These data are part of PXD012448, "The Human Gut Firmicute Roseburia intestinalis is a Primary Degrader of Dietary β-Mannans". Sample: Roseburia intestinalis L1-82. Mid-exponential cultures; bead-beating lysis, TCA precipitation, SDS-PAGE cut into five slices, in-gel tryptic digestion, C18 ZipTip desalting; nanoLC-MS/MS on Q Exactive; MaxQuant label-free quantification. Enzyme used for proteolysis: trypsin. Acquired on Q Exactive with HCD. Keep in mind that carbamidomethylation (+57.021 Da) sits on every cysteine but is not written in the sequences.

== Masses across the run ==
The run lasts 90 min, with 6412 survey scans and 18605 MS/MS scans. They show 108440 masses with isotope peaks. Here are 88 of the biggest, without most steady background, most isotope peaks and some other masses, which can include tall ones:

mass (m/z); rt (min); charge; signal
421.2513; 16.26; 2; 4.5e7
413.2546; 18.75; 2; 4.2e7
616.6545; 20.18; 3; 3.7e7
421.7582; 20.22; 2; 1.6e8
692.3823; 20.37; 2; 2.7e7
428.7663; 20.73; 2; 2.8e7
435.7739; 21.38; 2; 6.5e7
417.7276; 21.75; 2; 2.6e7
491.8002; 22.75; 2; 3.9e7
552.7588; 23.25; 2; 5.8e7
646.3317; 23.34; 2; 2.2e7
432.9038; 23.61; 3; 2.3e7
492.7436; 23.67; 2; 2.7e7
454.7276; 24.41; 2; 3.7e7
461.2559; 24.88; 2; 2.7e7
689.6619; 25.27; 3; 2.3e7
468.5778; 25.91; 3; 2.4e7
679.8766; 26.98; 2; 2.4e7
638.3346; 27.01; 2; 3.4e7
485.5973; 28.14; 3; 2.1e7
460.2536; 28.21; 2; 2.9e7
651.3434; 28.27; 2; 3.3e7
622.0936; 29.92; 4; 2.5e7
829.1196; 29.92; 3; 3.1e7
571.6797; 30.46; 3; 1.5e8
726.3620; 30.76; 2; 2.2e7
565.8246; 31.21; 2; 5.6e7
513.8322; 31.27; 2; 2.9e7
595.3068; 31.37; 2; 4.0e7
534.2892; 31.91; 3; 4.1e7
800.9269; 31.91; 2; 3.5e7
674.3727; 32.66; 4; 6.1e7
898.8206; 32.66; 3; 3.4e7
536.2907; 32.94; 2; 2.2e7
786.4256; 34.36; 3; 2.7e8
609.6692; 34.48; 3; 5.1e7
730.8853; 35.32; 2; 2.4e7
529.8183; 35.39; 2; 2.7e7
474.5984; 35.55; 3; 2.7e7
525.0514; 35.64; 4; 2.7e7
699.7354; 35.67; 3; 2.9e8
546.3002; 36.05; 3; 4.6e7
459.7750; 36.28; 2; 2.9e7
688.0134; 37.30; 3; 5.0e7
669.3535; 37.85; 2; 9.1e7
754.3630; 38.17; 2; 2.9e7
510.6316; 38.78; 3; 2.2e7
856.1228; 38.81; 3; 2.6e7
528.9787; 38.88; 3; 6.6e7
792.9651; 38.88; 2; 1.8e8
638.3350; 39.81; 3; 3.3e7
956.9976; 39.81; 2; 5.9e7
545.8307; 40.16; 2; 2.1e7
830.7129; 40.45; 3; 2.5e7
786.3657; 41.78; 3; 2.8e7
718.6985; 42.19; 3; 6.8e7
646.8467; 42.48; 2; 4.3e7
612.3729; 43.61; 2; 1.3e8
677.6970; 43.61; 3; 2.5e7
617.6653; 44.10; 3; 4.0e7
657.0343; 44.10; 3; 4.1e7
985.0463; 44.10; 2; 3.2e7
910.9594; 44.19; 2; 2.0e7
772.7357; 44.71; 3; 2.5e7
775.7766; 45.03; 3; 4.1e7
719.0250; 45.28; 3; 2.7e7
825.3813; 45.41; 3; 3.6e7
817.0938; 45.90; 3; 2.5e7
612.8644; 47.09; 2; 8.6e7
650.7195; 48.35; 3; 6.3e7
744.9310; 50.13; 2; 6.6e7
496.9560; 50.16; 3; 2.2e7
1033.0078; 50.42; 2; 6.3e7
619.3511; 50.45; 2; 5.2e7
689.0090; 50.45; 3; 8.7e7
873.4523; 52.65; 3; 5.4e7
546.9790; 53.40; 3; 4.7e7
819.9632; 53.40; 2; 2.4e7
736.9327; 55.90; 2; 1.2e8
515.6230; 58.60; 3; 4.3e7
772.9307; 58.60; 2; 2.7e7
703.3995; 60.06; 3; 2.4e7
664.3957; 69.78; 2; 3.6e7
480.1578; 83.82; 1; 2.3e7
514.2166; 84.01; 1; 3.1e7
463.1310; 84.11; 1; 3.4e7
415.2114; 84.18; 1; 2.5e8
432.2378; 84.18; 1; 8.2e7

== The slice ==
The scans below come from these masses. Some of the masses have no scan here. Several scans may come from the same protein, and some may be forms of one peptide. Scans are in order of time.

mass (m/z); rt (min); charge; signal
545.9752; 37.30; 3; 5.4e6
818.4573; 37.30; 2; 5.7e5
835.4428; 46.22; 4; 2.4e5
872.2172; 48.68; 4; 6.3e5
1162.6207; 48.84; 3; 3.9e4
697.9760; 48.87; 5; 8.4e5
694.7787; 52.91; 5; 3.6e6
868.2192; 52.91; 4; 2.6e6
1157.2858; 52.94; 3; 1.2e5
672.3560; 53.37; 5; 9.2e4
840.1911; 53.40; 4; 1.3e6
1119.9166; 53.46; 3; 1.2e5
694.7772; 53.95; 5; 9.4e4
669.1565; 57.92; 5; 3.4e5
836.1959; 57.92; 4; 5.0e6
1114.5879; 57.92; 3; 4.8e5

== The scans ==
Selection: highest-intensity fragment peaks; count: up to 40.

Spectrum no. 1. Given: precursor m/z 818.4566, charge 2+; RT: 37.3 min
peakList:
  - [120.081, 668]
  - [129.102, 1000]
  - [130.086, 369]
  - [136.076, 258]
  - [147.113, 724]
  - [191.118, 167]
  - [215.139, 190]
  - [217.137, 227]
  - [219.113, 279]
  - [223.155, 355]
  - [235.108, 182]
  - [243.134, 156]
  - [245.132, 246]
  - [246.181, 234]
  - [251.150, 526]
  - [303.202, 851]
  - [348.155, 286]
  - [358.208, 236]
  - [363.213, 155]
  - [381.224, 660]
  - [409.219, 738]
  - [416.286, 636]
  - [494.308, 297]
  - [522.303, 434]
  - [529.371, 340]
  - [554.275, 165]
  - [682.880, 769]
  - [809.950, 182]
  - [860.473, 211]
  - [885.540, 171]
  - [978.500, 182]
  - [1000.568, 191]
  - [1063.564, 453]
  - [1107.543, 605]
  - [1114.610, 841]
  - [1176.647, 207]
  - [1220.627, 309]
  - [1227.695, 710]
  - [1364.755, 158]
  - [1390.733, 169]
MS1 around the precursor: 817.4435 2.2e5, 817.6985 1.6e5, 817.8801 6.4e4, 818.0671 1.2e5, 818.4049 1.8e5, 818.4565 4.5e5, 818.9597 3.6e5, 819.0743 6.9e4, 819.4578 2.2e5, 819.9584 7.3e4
Leading candidate: GTLHLNDNLEILGVK (0.99)
Protein: Elongation factor Tu (tuf, C7GG86)
Fragment annotation:
  129.102 y1-H2O+
  130.086 y1-NH3+
  147.113 y1+
  215.139 int(TL)
  223.155 int(LH-CO)
  243.134 int(LE)
  246.181 y2+
  251.150 int(LH)
  303.202 y3+
  381.224 a4+
  409.219 b4+
  416.286 y4+
  494.308 a5+
  522.303 b5+
  529.371 y5+
  554.275 b10++
  682.880 y12++
  809.950 parent-NH3++
  885.540 y8+
  978.500 b9+
  1000.568 y9+
  1107.543 b10+
  1114.610 y10+
  1220.627 b11+
  1227.695 y11+
  1364.755 y12+
  1390.733 b13+

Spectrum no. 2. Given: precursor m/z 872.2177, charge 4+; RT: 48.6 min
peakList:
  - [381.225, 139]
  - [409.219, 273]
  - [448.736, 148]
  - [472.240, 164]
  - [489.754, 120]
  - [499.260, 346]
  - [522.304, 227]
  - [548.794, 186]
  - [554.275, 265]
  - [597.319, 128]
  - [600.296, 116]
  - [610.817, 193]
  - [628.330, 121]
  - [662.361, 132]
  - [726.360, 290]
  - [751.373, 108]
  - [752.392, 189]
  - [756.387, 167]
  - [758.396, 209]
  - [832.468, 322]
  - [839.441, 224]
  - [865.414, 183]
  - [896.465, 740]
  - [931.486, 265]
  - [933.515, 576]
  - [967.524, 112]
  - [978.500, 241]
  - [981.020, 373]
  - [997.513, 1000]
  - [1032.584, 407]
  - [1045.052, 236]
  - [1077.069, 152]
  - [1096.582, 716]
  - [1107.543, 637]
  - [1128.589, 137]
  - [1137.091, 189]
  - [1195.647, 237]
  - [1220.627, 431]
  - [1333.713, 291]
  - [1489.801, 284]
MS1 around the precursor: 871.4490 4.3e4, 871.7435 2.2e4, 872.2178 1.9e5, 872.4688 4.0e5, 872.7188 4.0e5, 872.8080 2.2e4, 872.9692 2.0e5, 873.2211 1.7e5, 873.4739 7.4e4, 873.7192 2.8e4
Against scan 1, this peptide measures about 1849.94 Da heavier. The peaks in common include scan 1's b4+, b5+, b9+, b10+, b10++ and b11+.
Leading candidate: GTLHLNDNLEILGVKEDVQTTVVTGIEM(+15.99)FRK (0.99)
Protein: Elongation factor Tu (tuf, C7GG86)
Fragment annotation:
  381.225 a4+
  409.219 b4+
  448.736 y7++
  472.240 int(VKED)
  489.754 b9++
  499.260 y8++
  522.304 b5+
  548.794 y9++
  554.275 b10++
  597.319 y4+
  610.817 b11++
  662.361 y5-CH4SO+
  726.360 y5+
  751.373 b7+
  832.468 y7-CH4SO+
  839.441 y6+
  865.414 b8+
  896.465 y7+
  931.486 b17++
  933.515 y8-CH4SO+
  978.500 b9+
  981.020 b18++
  997.513 y8+
  1032.584 y9-CH4SO+
  1045.052 b19++
  1077.069 y19++
  1096.582 y9+
  1107.543 b10+
  1137.091 b21-H2O++
  1195.647 y10+
  1220.627 b11+
  1333.713 b12+
  1489.801 b14+

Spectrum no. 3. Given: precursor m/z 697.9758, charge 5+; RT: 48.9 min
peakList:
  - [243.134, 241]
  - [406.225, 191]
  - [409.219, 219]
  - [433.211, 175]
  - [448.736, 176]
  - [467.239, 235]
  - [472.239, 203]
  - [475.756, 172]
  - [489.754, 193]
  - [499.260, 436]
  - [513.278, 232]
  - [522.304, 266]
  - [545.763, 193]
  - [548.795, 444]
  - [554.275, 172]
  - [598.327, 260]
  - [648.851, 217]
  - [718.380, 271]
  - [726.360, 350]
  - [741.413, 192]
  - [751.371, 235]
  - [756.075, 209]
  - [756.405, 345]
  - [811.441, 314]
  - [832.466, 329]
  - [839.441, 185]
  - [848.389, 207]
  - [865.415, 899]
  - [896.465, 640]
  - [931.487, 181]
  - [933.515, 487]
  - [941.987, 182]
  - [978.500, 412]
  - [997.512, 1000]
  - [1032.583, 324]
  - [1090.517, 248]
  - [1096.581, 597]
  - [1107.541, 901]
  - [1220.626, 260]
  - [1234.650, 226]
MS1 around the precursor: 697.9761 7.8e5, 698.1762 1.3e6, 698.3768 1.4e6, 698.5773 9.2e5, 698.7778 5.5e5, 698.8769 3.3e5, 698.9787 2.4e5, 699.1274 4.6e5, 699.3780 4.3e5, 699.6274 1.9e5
The same neutral mass as scan 2, at another charge and at about the same time. Shared peaks include that scan's y5+, y6+, y7+, y7++, y8+, y8++, y9+ and y9++.
Leading candidate: GTLHLNDNLEILGVKEDVQTTVVTGIEM(+15.99)FRK (0.99)
Protein: Elongation factor Tu (tuf, C7GG86)
Fragment annotation:
  243.134 int(LE)
  409.219 b4+
  433.211 b8++
  448.736 y7++
  472.239 int(VKED)
  489.754 b9++
  499.260 y8++
  522.304 b5+
  545.763 b10-NH3++
  548.795 y9++
  554.275 b10++
  598.327 y10++
  648.851 y11++
  718.380 y19+++
  726.360 y5+
  751.371 b7+
  756.075 y20+++
  756.405 y20+++ iso1
  832.466 y7-CH4SO+
  839.441 y6+
  848.389 b8-NH3+
  865.415 b8+
  896.465 y7+
  931.487 b17++
  933.515 y8-CH4SO+
  978.500 b9+
  997.512 y8+
  1032.583 y9-CH4SO+
  1090.517 b10-NH3+
  1096.581 y9+
  1107.541 b10+
  1220.626 b11+

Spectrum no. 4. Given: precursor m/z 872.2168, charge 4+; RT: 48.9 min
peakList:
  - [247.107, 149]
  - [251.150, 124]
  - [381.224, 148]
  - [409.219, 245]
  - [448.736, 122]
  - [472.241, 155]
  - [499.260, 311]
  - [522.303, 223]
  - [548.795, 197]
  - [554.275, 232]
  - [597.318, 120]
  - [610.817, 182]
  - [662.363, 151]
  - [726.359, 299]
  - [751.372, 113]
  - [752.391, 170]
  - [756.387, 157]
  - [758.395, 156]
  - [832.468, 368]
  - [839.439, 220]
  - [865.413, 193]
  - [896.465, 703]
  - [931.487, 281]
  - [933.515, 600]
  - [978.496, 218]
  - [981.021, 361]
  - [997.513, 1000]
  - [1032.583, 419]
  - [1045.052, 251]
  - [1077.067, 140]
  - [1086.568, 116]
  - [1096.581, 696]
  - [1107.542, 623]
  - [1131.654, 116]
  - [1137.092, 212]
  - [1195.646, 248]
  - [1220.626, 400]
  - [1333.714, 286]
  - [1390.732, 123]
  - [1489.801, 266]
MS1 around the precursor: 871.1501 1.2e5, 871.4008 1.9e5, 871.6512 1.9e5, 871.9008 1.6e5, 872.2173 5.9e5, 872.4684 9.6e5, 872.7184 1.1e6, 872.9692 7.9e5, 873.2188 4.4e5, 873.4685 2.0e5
The same precursor as scan 2 and at about the same time. The peaks in common include scan 2's y7+, y7++, y8+, y8++, y9+, y9++, y10+ and y19++.
Leading candidate: GTLHLNDNLEILGVKEDVQTTVVTGIEM(+15.99)FRK (0.99)
Protein: Elongation factor Tu (tuf, C7GG86)
Fragment annotation:
  251.150 int(LH)
  381.224 a4+
  409.219 b4+
  448.736 y7++
  472.241 int(VKED)
  499.260 y8++
  522.303 b5+
  548.795 y9++
  554.275 b10++
  597.318 y4+
  610.817 b11++
  662.363 y5-CH4SO+
  726.359 y5+
  751.372 b7+
  832.468 y7-CH4SO+
  839.439 y6+
  865.413 b8+
  896.465 y7+
  931.487 b17++
  933.515 y8-CH4SO+
  978.496 b9+
  981.021 b18++
  997.513 y8+
  1032.583 y9-CH4SO+
  1045.052 b19++
  1077.067 y19++
  1086.568 b20-H2O++
  1096.581 y9+
  1107.542 b10+
  1131.654 y10-CH4SO+
  1137.092 b21-H2O++
  1195.646 y10+
  1220.626 b11+
  1333.714 b12+
  1390.732 b13+
  1489.801 b14+

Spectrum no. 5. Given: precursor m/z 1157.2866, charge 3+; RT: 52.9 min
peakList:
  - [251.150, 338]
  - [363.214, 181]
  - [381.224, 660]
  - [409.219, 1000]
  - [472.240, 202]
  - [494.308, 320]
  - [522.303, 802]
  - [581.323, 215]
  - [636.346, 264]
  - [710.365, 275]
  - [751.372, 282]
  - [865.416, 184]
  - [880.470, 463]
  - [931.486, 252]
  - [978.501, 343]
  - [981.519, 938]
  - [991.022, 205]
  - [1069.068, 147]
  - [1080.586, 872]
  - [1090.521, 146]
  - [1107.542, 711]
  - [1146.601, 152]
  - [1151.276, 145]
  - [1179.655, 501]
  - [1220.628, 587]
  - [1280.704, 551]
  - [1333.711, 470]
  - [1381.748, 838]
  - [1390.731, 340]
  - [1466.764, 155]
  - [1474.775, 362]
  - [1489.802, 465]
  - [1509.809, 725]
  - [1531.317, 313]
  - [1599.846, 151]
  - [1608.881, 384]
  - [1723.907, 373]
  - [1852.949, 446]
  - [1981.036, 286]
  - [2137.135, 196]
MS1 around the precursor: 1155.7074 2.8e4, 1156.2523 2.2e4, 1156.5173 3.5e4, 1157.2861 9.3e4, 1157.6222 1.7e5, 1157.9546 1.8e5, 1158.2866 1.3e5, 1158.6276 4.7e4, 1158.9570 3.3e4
Compared with scan 4, this peptide measures about 16.00 Da lighter. The peaks in common include that scan's b8+, b9+, b10+, b11+, b12+, b13+, b14+ and b17++. Moved by the same mass: scan 4's y4+ to 581.323, y5+ to 710.365, y7+ to 880.470, y8+ to 981.519, y9+ to 1080.586.
Leading candidate: GTLHLNDNLEILGVKEDVQTTVVTGIEMFRK (0.99)
Protein: Elongation factor Tu (tuf, C7GG86)
Fragment annotation:
  251.150 int(LH)
  381.224 a4+
  409.219 b4+
  472.240 int(VKED)
  494.308 a5+
  522.303 b5+
  581.323 y4+
  636.346 b6+
  710.365 y5+
  751.372 b7+
  865.416 b8+
  880.470 y7+
  931.486 b17++
  978.501 b9+
  981.519 y8+
  991.022 y17++
  1069.068 y19++
  1080.586 y9+
  1090.521 b10-NH3+
  1107.542 b10+
  1151.276 parent-H2O+++
  1179.655 y10+
  1220.628 b11+
  1280.704 y11+
  1333.711 b12+
  1381.748 y12+
  1390.731 b13+
  1474.775 y26++
  1489.802 b14+
  1509.809 y13+
  1531.317 y27++
  1599.846 y28++
  1608.881 y14+
  1723.907 y15+
  1852.949 y16+
  1981.036 y17+
  2137.135 y19+

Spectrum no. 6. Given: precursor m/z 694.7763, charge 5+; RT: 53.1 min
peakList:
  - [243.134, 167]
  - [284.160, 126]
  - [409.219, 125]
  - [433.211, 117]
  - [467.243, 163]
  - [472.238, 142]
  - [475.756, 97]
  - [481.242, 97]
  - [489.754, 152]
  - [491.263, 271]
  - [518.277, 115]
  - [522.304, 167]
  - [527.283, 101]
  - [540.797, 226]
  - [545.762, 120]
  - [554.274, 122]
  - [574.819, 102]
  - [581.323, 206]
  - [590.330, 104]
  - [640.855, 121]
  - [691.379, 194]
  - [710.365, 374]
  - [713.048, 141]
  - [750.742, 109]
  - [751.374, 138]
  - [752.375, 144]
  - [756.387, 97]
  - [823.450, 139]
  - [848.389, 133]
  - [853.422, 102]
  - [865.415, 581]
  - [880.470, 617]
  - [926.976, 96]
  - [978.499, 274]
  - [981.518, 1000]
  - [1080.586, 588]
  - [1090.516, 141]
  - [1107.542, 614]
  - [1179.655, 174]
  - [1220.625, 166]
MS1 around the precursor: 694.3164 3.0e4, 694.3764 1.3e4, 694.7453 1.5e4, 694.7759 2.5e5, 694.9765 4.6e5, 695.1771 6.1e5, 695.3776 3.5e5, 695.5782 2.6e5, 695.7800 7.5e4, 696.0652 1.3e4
The same neutral mass as scan 5, in a different charge state and at about the same time. Recurring here: scan 5's b10+, b11+, y4+, y5+, y7+, y8+, y9+ and y10+.
Leading candidate: GTLHLNDNLEILGVKEDVQTTVVTGIEMFRK (0.99)
Protein: Elongation factor Tu (tuf, C7GG86)
Fragment annotation:
  243.134 int(LE)
  409.219 b4+
  433.211 b8++
  472.238 int(VKED)
  481.242 b9-NH3++
  489.754 b9++
  491.263 y8++
  522.304 b5+
  540.797 y9++
  545.762 b10-NH3++
  554.274 b10++
  581.323 y4+
  590.330 y10++
  640.855 y11++
  691.379 y12++
  710.365 y5+
  713.048 y19+++
  750.742 y20+++
  751.374 b7+
  823.450 y6+
  848.389 b8-NH3+
  865.415 b8+
  880.470 y7+
  926.976 y16++
  978.499 b9+
  981.518 y8+
  1080.586 y9+
  1090.516 b10-NH3+
  1107.542 b10+
  1179.655 y10+
  1220.625 b11+

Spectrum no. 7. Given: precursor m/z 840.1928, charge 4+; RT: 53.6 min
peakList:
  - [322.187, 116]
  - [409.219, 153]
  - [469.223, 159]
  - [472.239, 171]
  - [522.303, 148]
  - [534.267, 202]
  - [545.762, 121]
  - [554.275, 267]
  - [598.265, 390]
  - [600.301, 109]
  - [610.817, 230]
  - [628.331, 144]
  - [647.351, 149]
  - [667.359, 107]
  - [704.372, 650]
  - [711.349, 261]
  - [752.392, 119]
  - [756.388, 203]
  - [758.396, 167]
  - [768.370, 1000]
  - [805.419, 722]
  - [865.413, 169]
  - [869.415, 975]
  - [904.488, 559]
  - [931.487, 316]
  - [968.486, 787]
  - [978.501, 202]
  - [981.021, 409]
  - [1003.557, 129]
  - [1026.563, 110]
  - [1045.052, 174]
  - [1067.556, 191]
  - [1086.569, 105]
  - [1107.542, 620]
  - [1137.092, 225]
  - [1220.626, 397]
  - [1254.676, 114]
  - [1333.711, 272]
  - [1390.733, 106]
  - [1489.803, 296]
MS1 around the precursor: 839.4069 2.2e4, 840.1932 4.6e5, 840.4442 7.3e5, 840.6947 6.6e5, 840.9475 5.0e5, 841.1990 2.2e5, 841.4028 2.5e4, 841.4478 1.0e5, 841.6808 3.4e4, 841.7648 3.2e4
Against scan 4, the neutral mass is about 128.10 Da lighter. Recurring here: that scan's b11+, b11++, b12+, b13+, b14+, b17++, b18++ and b19++. Shifted by that mass: that scan's y4+ to 469.223 (y3+ here), y5+ to 598.265 (y4+ here), y6+ to 711.349 (y5+ here), y7+ to 768.370 (y6+ here), y8+ to 869.415 (y7+ here).
Leading candidate: GTLHLNDNLEILGVKEDVQTTVVTGIEM(+15.99)FR (0.99)
Protein: Elongation factor Tu (tuf, C7GG86)
Fragment annotation:
  322.187 y2+
  409.219 b4+
  469.223 y3+
  472.239 int(VKED)
  522.303 b5+
  534.267 y4-CH4SO+
  545.762 b10-NH3++
  554.275 b10++
  598.265 y4+
  610.817 b11++
  647.351 y5-CH4SO+
  667.359 b12++
  704.372 y6-CH4SO+
  711.349 y5+
  768.370 y6+
  805.419 y7-CH4SO+
  865.413 b8+
  869.415 y7+
  904.488 y8-CH4SO+
  931.487 b17++
  968.486 y8+
  978.501 b9+
  981.021 b18++
  1003.557 y9-CH4SO+
  1045.052 b19++
  1067.556 y9+
  1086.569 b20-H2O++
  1107.542 b10+
  1137.092 b21-H2O++
  1220.626 b11+
  1333.711 b12+
  1390.733 b13+
  1489.803 b14+

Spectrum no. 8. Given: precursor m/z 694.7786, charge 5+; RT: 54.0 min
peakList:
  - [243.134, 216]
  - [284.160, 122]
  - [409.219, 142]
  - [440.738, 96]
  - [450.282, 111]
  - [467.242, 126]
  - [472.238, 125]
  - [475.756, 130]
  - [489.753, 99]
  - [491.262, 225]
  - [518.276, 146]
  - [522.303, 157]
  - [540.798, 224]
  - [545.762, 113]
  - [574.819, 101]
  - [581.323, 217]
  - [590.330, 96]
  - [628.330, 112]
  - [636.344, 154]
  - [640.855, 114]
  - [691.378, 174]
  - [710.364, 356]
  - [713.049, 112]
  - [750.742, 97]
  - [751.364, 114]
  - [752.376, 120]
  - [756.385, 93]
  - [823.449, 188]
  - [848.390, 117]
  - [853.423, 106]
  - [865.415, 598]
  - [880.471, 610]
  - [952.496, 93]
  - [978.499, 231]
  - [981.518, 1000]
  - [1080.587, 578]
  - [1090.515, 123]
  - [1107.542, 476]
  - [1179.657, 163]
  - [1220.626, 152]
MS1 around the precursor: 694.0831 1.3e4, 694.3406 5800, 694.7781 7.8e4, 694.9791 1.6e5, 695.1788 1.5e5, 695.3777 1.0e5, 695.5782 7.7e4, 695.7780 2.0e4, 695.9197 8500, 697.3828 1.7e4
The same precursor as scan 6. Recurring here: that scan's y9+, y9++, y10+, y10++, y11++, y12++, y19+++ and y20+++.
Leading candidate: GTLHLNDNLEILGVKEDVQTTVVTGIEMFRK (0.99)
Protein: Elongation factor Tu (tuf, C7GG86)
Fragment annotation:
  243.134 int(LE)
  409.219 b4+
  440.738 y7++
  450.282 y3+
  472.238 int(VKED)
  489.753 b9++
  491.262 y8++
  522.303 b5+
  540.798 y9++
  545.762 b10-NH3++
  581.323 y4+
  590.330 y10++
  636.344 b6+
  640.855 y11++
  691.378 y12++
  710.364 y5+
  713.049 y19+++
  750.742 y20+++
  823.449 y6+
  848.390 b8-NH3+
  865.415 b8+
  880.471 y7+
  978.499 b9+
  981.518 y8+
  1080.587 y9+
  1090.515 b10-NH3+
  1107.542 b10+
  1179.657 y10+
  1220.626 b11+

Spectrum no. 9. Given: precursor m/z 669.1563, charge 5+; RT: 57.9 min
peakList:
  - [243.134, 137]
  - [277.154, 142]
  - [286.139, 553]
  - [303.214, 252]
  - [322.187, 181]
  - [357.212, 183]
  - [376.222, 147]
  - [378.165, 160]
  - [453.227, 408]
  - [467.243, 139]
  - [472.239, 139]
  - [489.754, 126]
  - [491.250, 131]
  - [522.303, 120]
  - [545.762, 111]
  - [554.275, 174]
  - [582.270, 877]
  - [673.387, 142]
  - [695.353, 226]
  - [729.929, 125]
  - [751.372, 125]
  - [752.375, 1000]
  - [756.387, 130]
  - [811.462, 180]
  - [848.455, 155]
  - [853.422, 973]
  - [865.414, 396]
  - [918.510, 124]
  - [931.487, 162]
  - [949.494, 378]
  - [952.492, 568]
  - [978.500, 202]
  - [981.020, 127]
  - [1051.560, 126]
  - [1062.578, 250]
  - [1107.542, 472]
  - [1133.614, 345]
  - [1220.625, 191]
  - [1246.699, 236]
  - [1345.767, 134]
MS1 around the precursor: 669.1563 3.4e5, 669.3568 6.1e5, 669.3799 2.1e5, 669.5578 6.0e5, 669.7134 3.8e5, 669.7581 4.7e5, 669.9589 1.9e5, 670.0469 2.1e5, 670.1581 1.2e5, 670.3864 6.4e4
Relative to scan 7, the neutral mass is about 16.00 Da lighter. Shared peaks include that scan's b8+, b9+, b10+, b10++, b11+, b17++, b18++ and y2+. Moved by the same mass: scan 7's y3+ to 453.227, y4+ to 582.270, y5+ to 695.353, y6+ to 752.375, y7+ to 853.422.
Leading candidate: GTLHLNDNLEILGVKEDVQTTVVTGIEMFR (0.99)
Protein: Elongation factor Tu (tuf, C7GG86)
Fragment annotation:
  243.134 int(LE)
  322.187 y2+
  357.212 int(VKE)
  453.227 y3+
  472.239 int(VKED)
  489.754 b9++
  522.303 b5+
  545.762 b10-NH3++
  554.275 b10++
  582.270 y4+
  695.353 y5+
  751.372 b7+
  752.375 y6+
  853.422 y7+
  865.414 b8+
  931.487 b17++
  952.492 y8+
  978.500 b9+
  981.020 b18++
  1051.560 y9+
  1107.542 b10+
  1220.625 b11+
Another precursor seems to contribute: VADVYIVIAITSITEDKR/3 at m/z 669.38, with b3+ 286.139, y2+ 303.214, y8+ 949.494, y9+ 1062.578, y10+ 1133.614, y11+ 1246.699, y12+ 1345.767

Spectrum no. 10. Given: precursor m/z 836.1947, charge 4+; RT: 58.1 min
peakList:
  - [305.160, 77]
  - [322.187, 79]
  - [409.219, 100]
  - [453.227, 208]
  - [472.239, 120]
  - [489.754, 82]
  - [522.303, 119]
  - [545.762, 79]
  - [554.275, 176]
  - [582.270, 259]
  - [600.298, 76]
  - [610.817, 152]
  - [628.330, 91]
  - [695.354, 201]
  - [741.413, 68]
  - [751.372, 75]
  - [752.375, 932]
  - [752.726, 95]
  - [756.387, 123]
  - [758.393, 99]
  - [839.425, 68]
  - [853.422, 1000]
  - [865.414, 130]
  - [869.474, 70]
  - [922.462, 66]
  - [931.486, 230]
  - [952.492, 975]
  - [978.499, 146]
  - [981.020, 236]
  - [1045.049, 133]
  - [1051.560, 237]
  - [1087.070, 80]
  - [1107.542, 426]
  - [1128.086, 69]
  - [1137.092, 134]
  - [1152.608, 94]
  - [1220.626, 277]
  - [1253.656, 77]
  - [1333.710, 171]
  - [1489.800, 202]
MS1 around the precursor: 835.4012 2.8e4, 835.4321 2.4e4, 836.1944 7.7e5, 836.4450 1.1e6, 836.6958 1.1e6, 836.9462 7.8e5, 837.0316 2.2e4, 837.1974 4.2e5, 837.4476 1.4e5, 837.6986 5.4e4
Same neutral mass as scan 9, in a different charge state and at about the same time. The peaks in common include that scan's y2+, y3+, y4+, y5+, y6+, y7+, y8+ and y9+.
Leading candidate: GTLHLNDNLEILGVKEDVQTTVVTGIEMFR (0.99)
Protein: Elongation factor Tu (tuf, C7GG86)
Fragment annotation:
  305.160 y2-NH3+
  322.187 y2+
  409.219 b4+
  453.227 y3+
  472.239 int(VKED)
  489.754 b9++
  522.303 b5+
  545.762 b10-NH3++
  554.275 b10++
  582.270 y4+
  610.817 b11++
  695.354 y5+
  751.372 b7+
  752.375 y6+
  853.422 y7+
  865.414 b8+
  931.486 b17++
  952.492 y8+
  978.499 b9+
  981.020 b18++
  1045.049 b19++
  1051.560 y9+
  1107.542 b10+
  1137.092 b21-H2O++
  1152.608 y10+
  1220.626 b11+
  1253.656 y11+
  1333.710 b12+
  1489.800 b14+

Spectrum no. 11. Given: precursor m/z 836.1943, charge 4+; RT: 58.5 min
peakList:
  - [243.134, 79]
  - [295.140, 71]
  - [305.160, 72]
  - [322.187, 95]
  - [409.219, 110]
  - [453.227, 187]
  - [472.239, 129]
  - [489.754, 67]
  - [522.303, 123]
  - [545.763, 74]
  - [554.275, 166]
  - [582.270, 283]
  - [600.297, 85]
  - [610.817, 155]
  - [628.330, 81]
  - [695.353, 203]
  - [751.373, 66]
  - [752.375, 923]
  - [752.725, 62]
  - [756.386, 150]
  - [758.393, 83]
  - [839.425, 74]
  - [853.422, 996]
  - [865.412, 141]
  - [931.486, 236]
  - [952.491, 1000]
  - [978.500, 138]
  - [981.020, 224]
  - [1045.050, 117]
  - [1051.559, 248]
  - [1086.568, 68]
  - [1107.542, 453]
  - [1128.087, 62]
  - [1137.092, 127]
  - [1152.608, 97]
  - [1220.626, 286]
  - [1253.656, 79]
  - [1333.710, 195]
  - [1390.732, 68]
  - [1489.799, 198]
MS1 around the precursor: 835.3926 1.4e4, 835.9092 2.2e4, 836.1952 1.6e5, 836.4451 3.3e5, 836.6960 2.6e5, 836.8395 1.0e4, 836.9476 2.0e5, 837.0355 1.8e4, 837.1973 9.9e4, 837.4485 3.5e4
Same precursor as scan 10 and at about the same time. Shared peaks include that scan's y4+, y5+, y6+, y7+, y8+, y9+, y10+ and y11+.
Leading candidate: GTLHLNDNLEILGVKEDVQTTVVTGIEMFR (0.99)
Protein: Elongation factor Tu (tuf, C7GG86)
Fragment annotation:
  243.134 int(LE)
  305.160 y2-NH3+
  322.187 y2+
  409.219 b4+
  453.227 y3+
  472.239 int(VKED)
  489.754 b9++
  522.303 b5+
  545.763 b10-NH3++
  554.275 b10++
  582.270 y4+
  610.817 b11++
  695.353 y5+
  751.373 b7+
  752.375 y6+
  853.422 y7+
  865.412 b8+
  931.486 b17++
  952.491 y8+
  978.500 b9+
  981.020 b18++
  1045.050 b19++
  1051.559 y9+
  1086.568 b20-H2O++
  1107.542 b10+
  1137.092 b21-H2O++
  1152.608 y10+
  1220.626 b11+
  1253.656 y11+
  1333.710 b12+
  1390.732 b13+
  1489.799 b14+

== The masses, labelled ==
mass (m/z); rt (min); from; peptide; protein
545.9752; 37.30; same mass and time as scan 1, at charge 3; GTLHLNDNLEILGVK; tuf
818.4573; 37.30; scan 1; GTLHLNDNLEILGVK; tuf
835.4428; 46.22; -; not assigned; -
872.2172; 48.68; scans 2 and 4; GTLHLNDNLEILGVKEDVQTTVVTGIEM(+15.99)FRK; tuf
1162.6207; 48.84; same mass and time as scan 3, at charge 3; GTLHLNDNLEILGVKEDVQTTVVTGIEM(+15.99)FRK; tuf
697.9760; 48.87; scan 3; GTLHLNDNLEILGVKEDVQTTVVTGIEM(+15.99)FRK; tuf
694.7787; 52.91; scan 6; GTLHLNDNLEILGVKEDVQTTVVTGIEMFRK; tuf
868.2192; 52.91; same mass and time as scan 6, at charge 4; GTLHLNDNLEILGVKEDVQTTVVTGIEMFRK; tuf
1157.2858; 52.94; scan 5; GTLHLNDNLEILGVKEDVQTTVVTGIEMFRK; tuf
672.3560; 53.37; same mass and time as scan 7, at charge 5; GTLHLNDNLEILGVKEDVQTTVVTGIEM(+15.99)FR; tuf
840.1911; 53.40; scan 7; GTLHLNDNLEILGVKEDVQTTVVTGIEM(+15.99)FR; tuf
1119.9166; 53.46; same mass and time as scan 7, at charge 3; GTLHLNDNLEILGVKEDVQTTVVTGIEM(+15.99)FR; tuf
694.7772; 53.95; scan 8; GTLHLNDNLEILGVKEDVQTTVVTGIEMFRK; tuf
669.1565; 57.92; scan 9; GTLHLNDNLEILGVKEDVQTTVVTGIEMFR; tuf
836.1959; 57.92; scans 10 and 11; GTLHLNDNLEILGVKEDVQTTVVTGIEMFR; tuf
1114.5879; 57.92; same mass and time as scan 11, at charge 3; GTLHLNDNLEILGVKEDVQTTVVTGIEMFR; tuf

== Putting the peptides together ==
- Scans 1, 2, 3, 4, 5, 6, 7, 8, 9, 10 and 11: 3 peptides of Elongation factor Tu (tuf, C7GG86). These scans cover residues 235-265 of its 395 residues.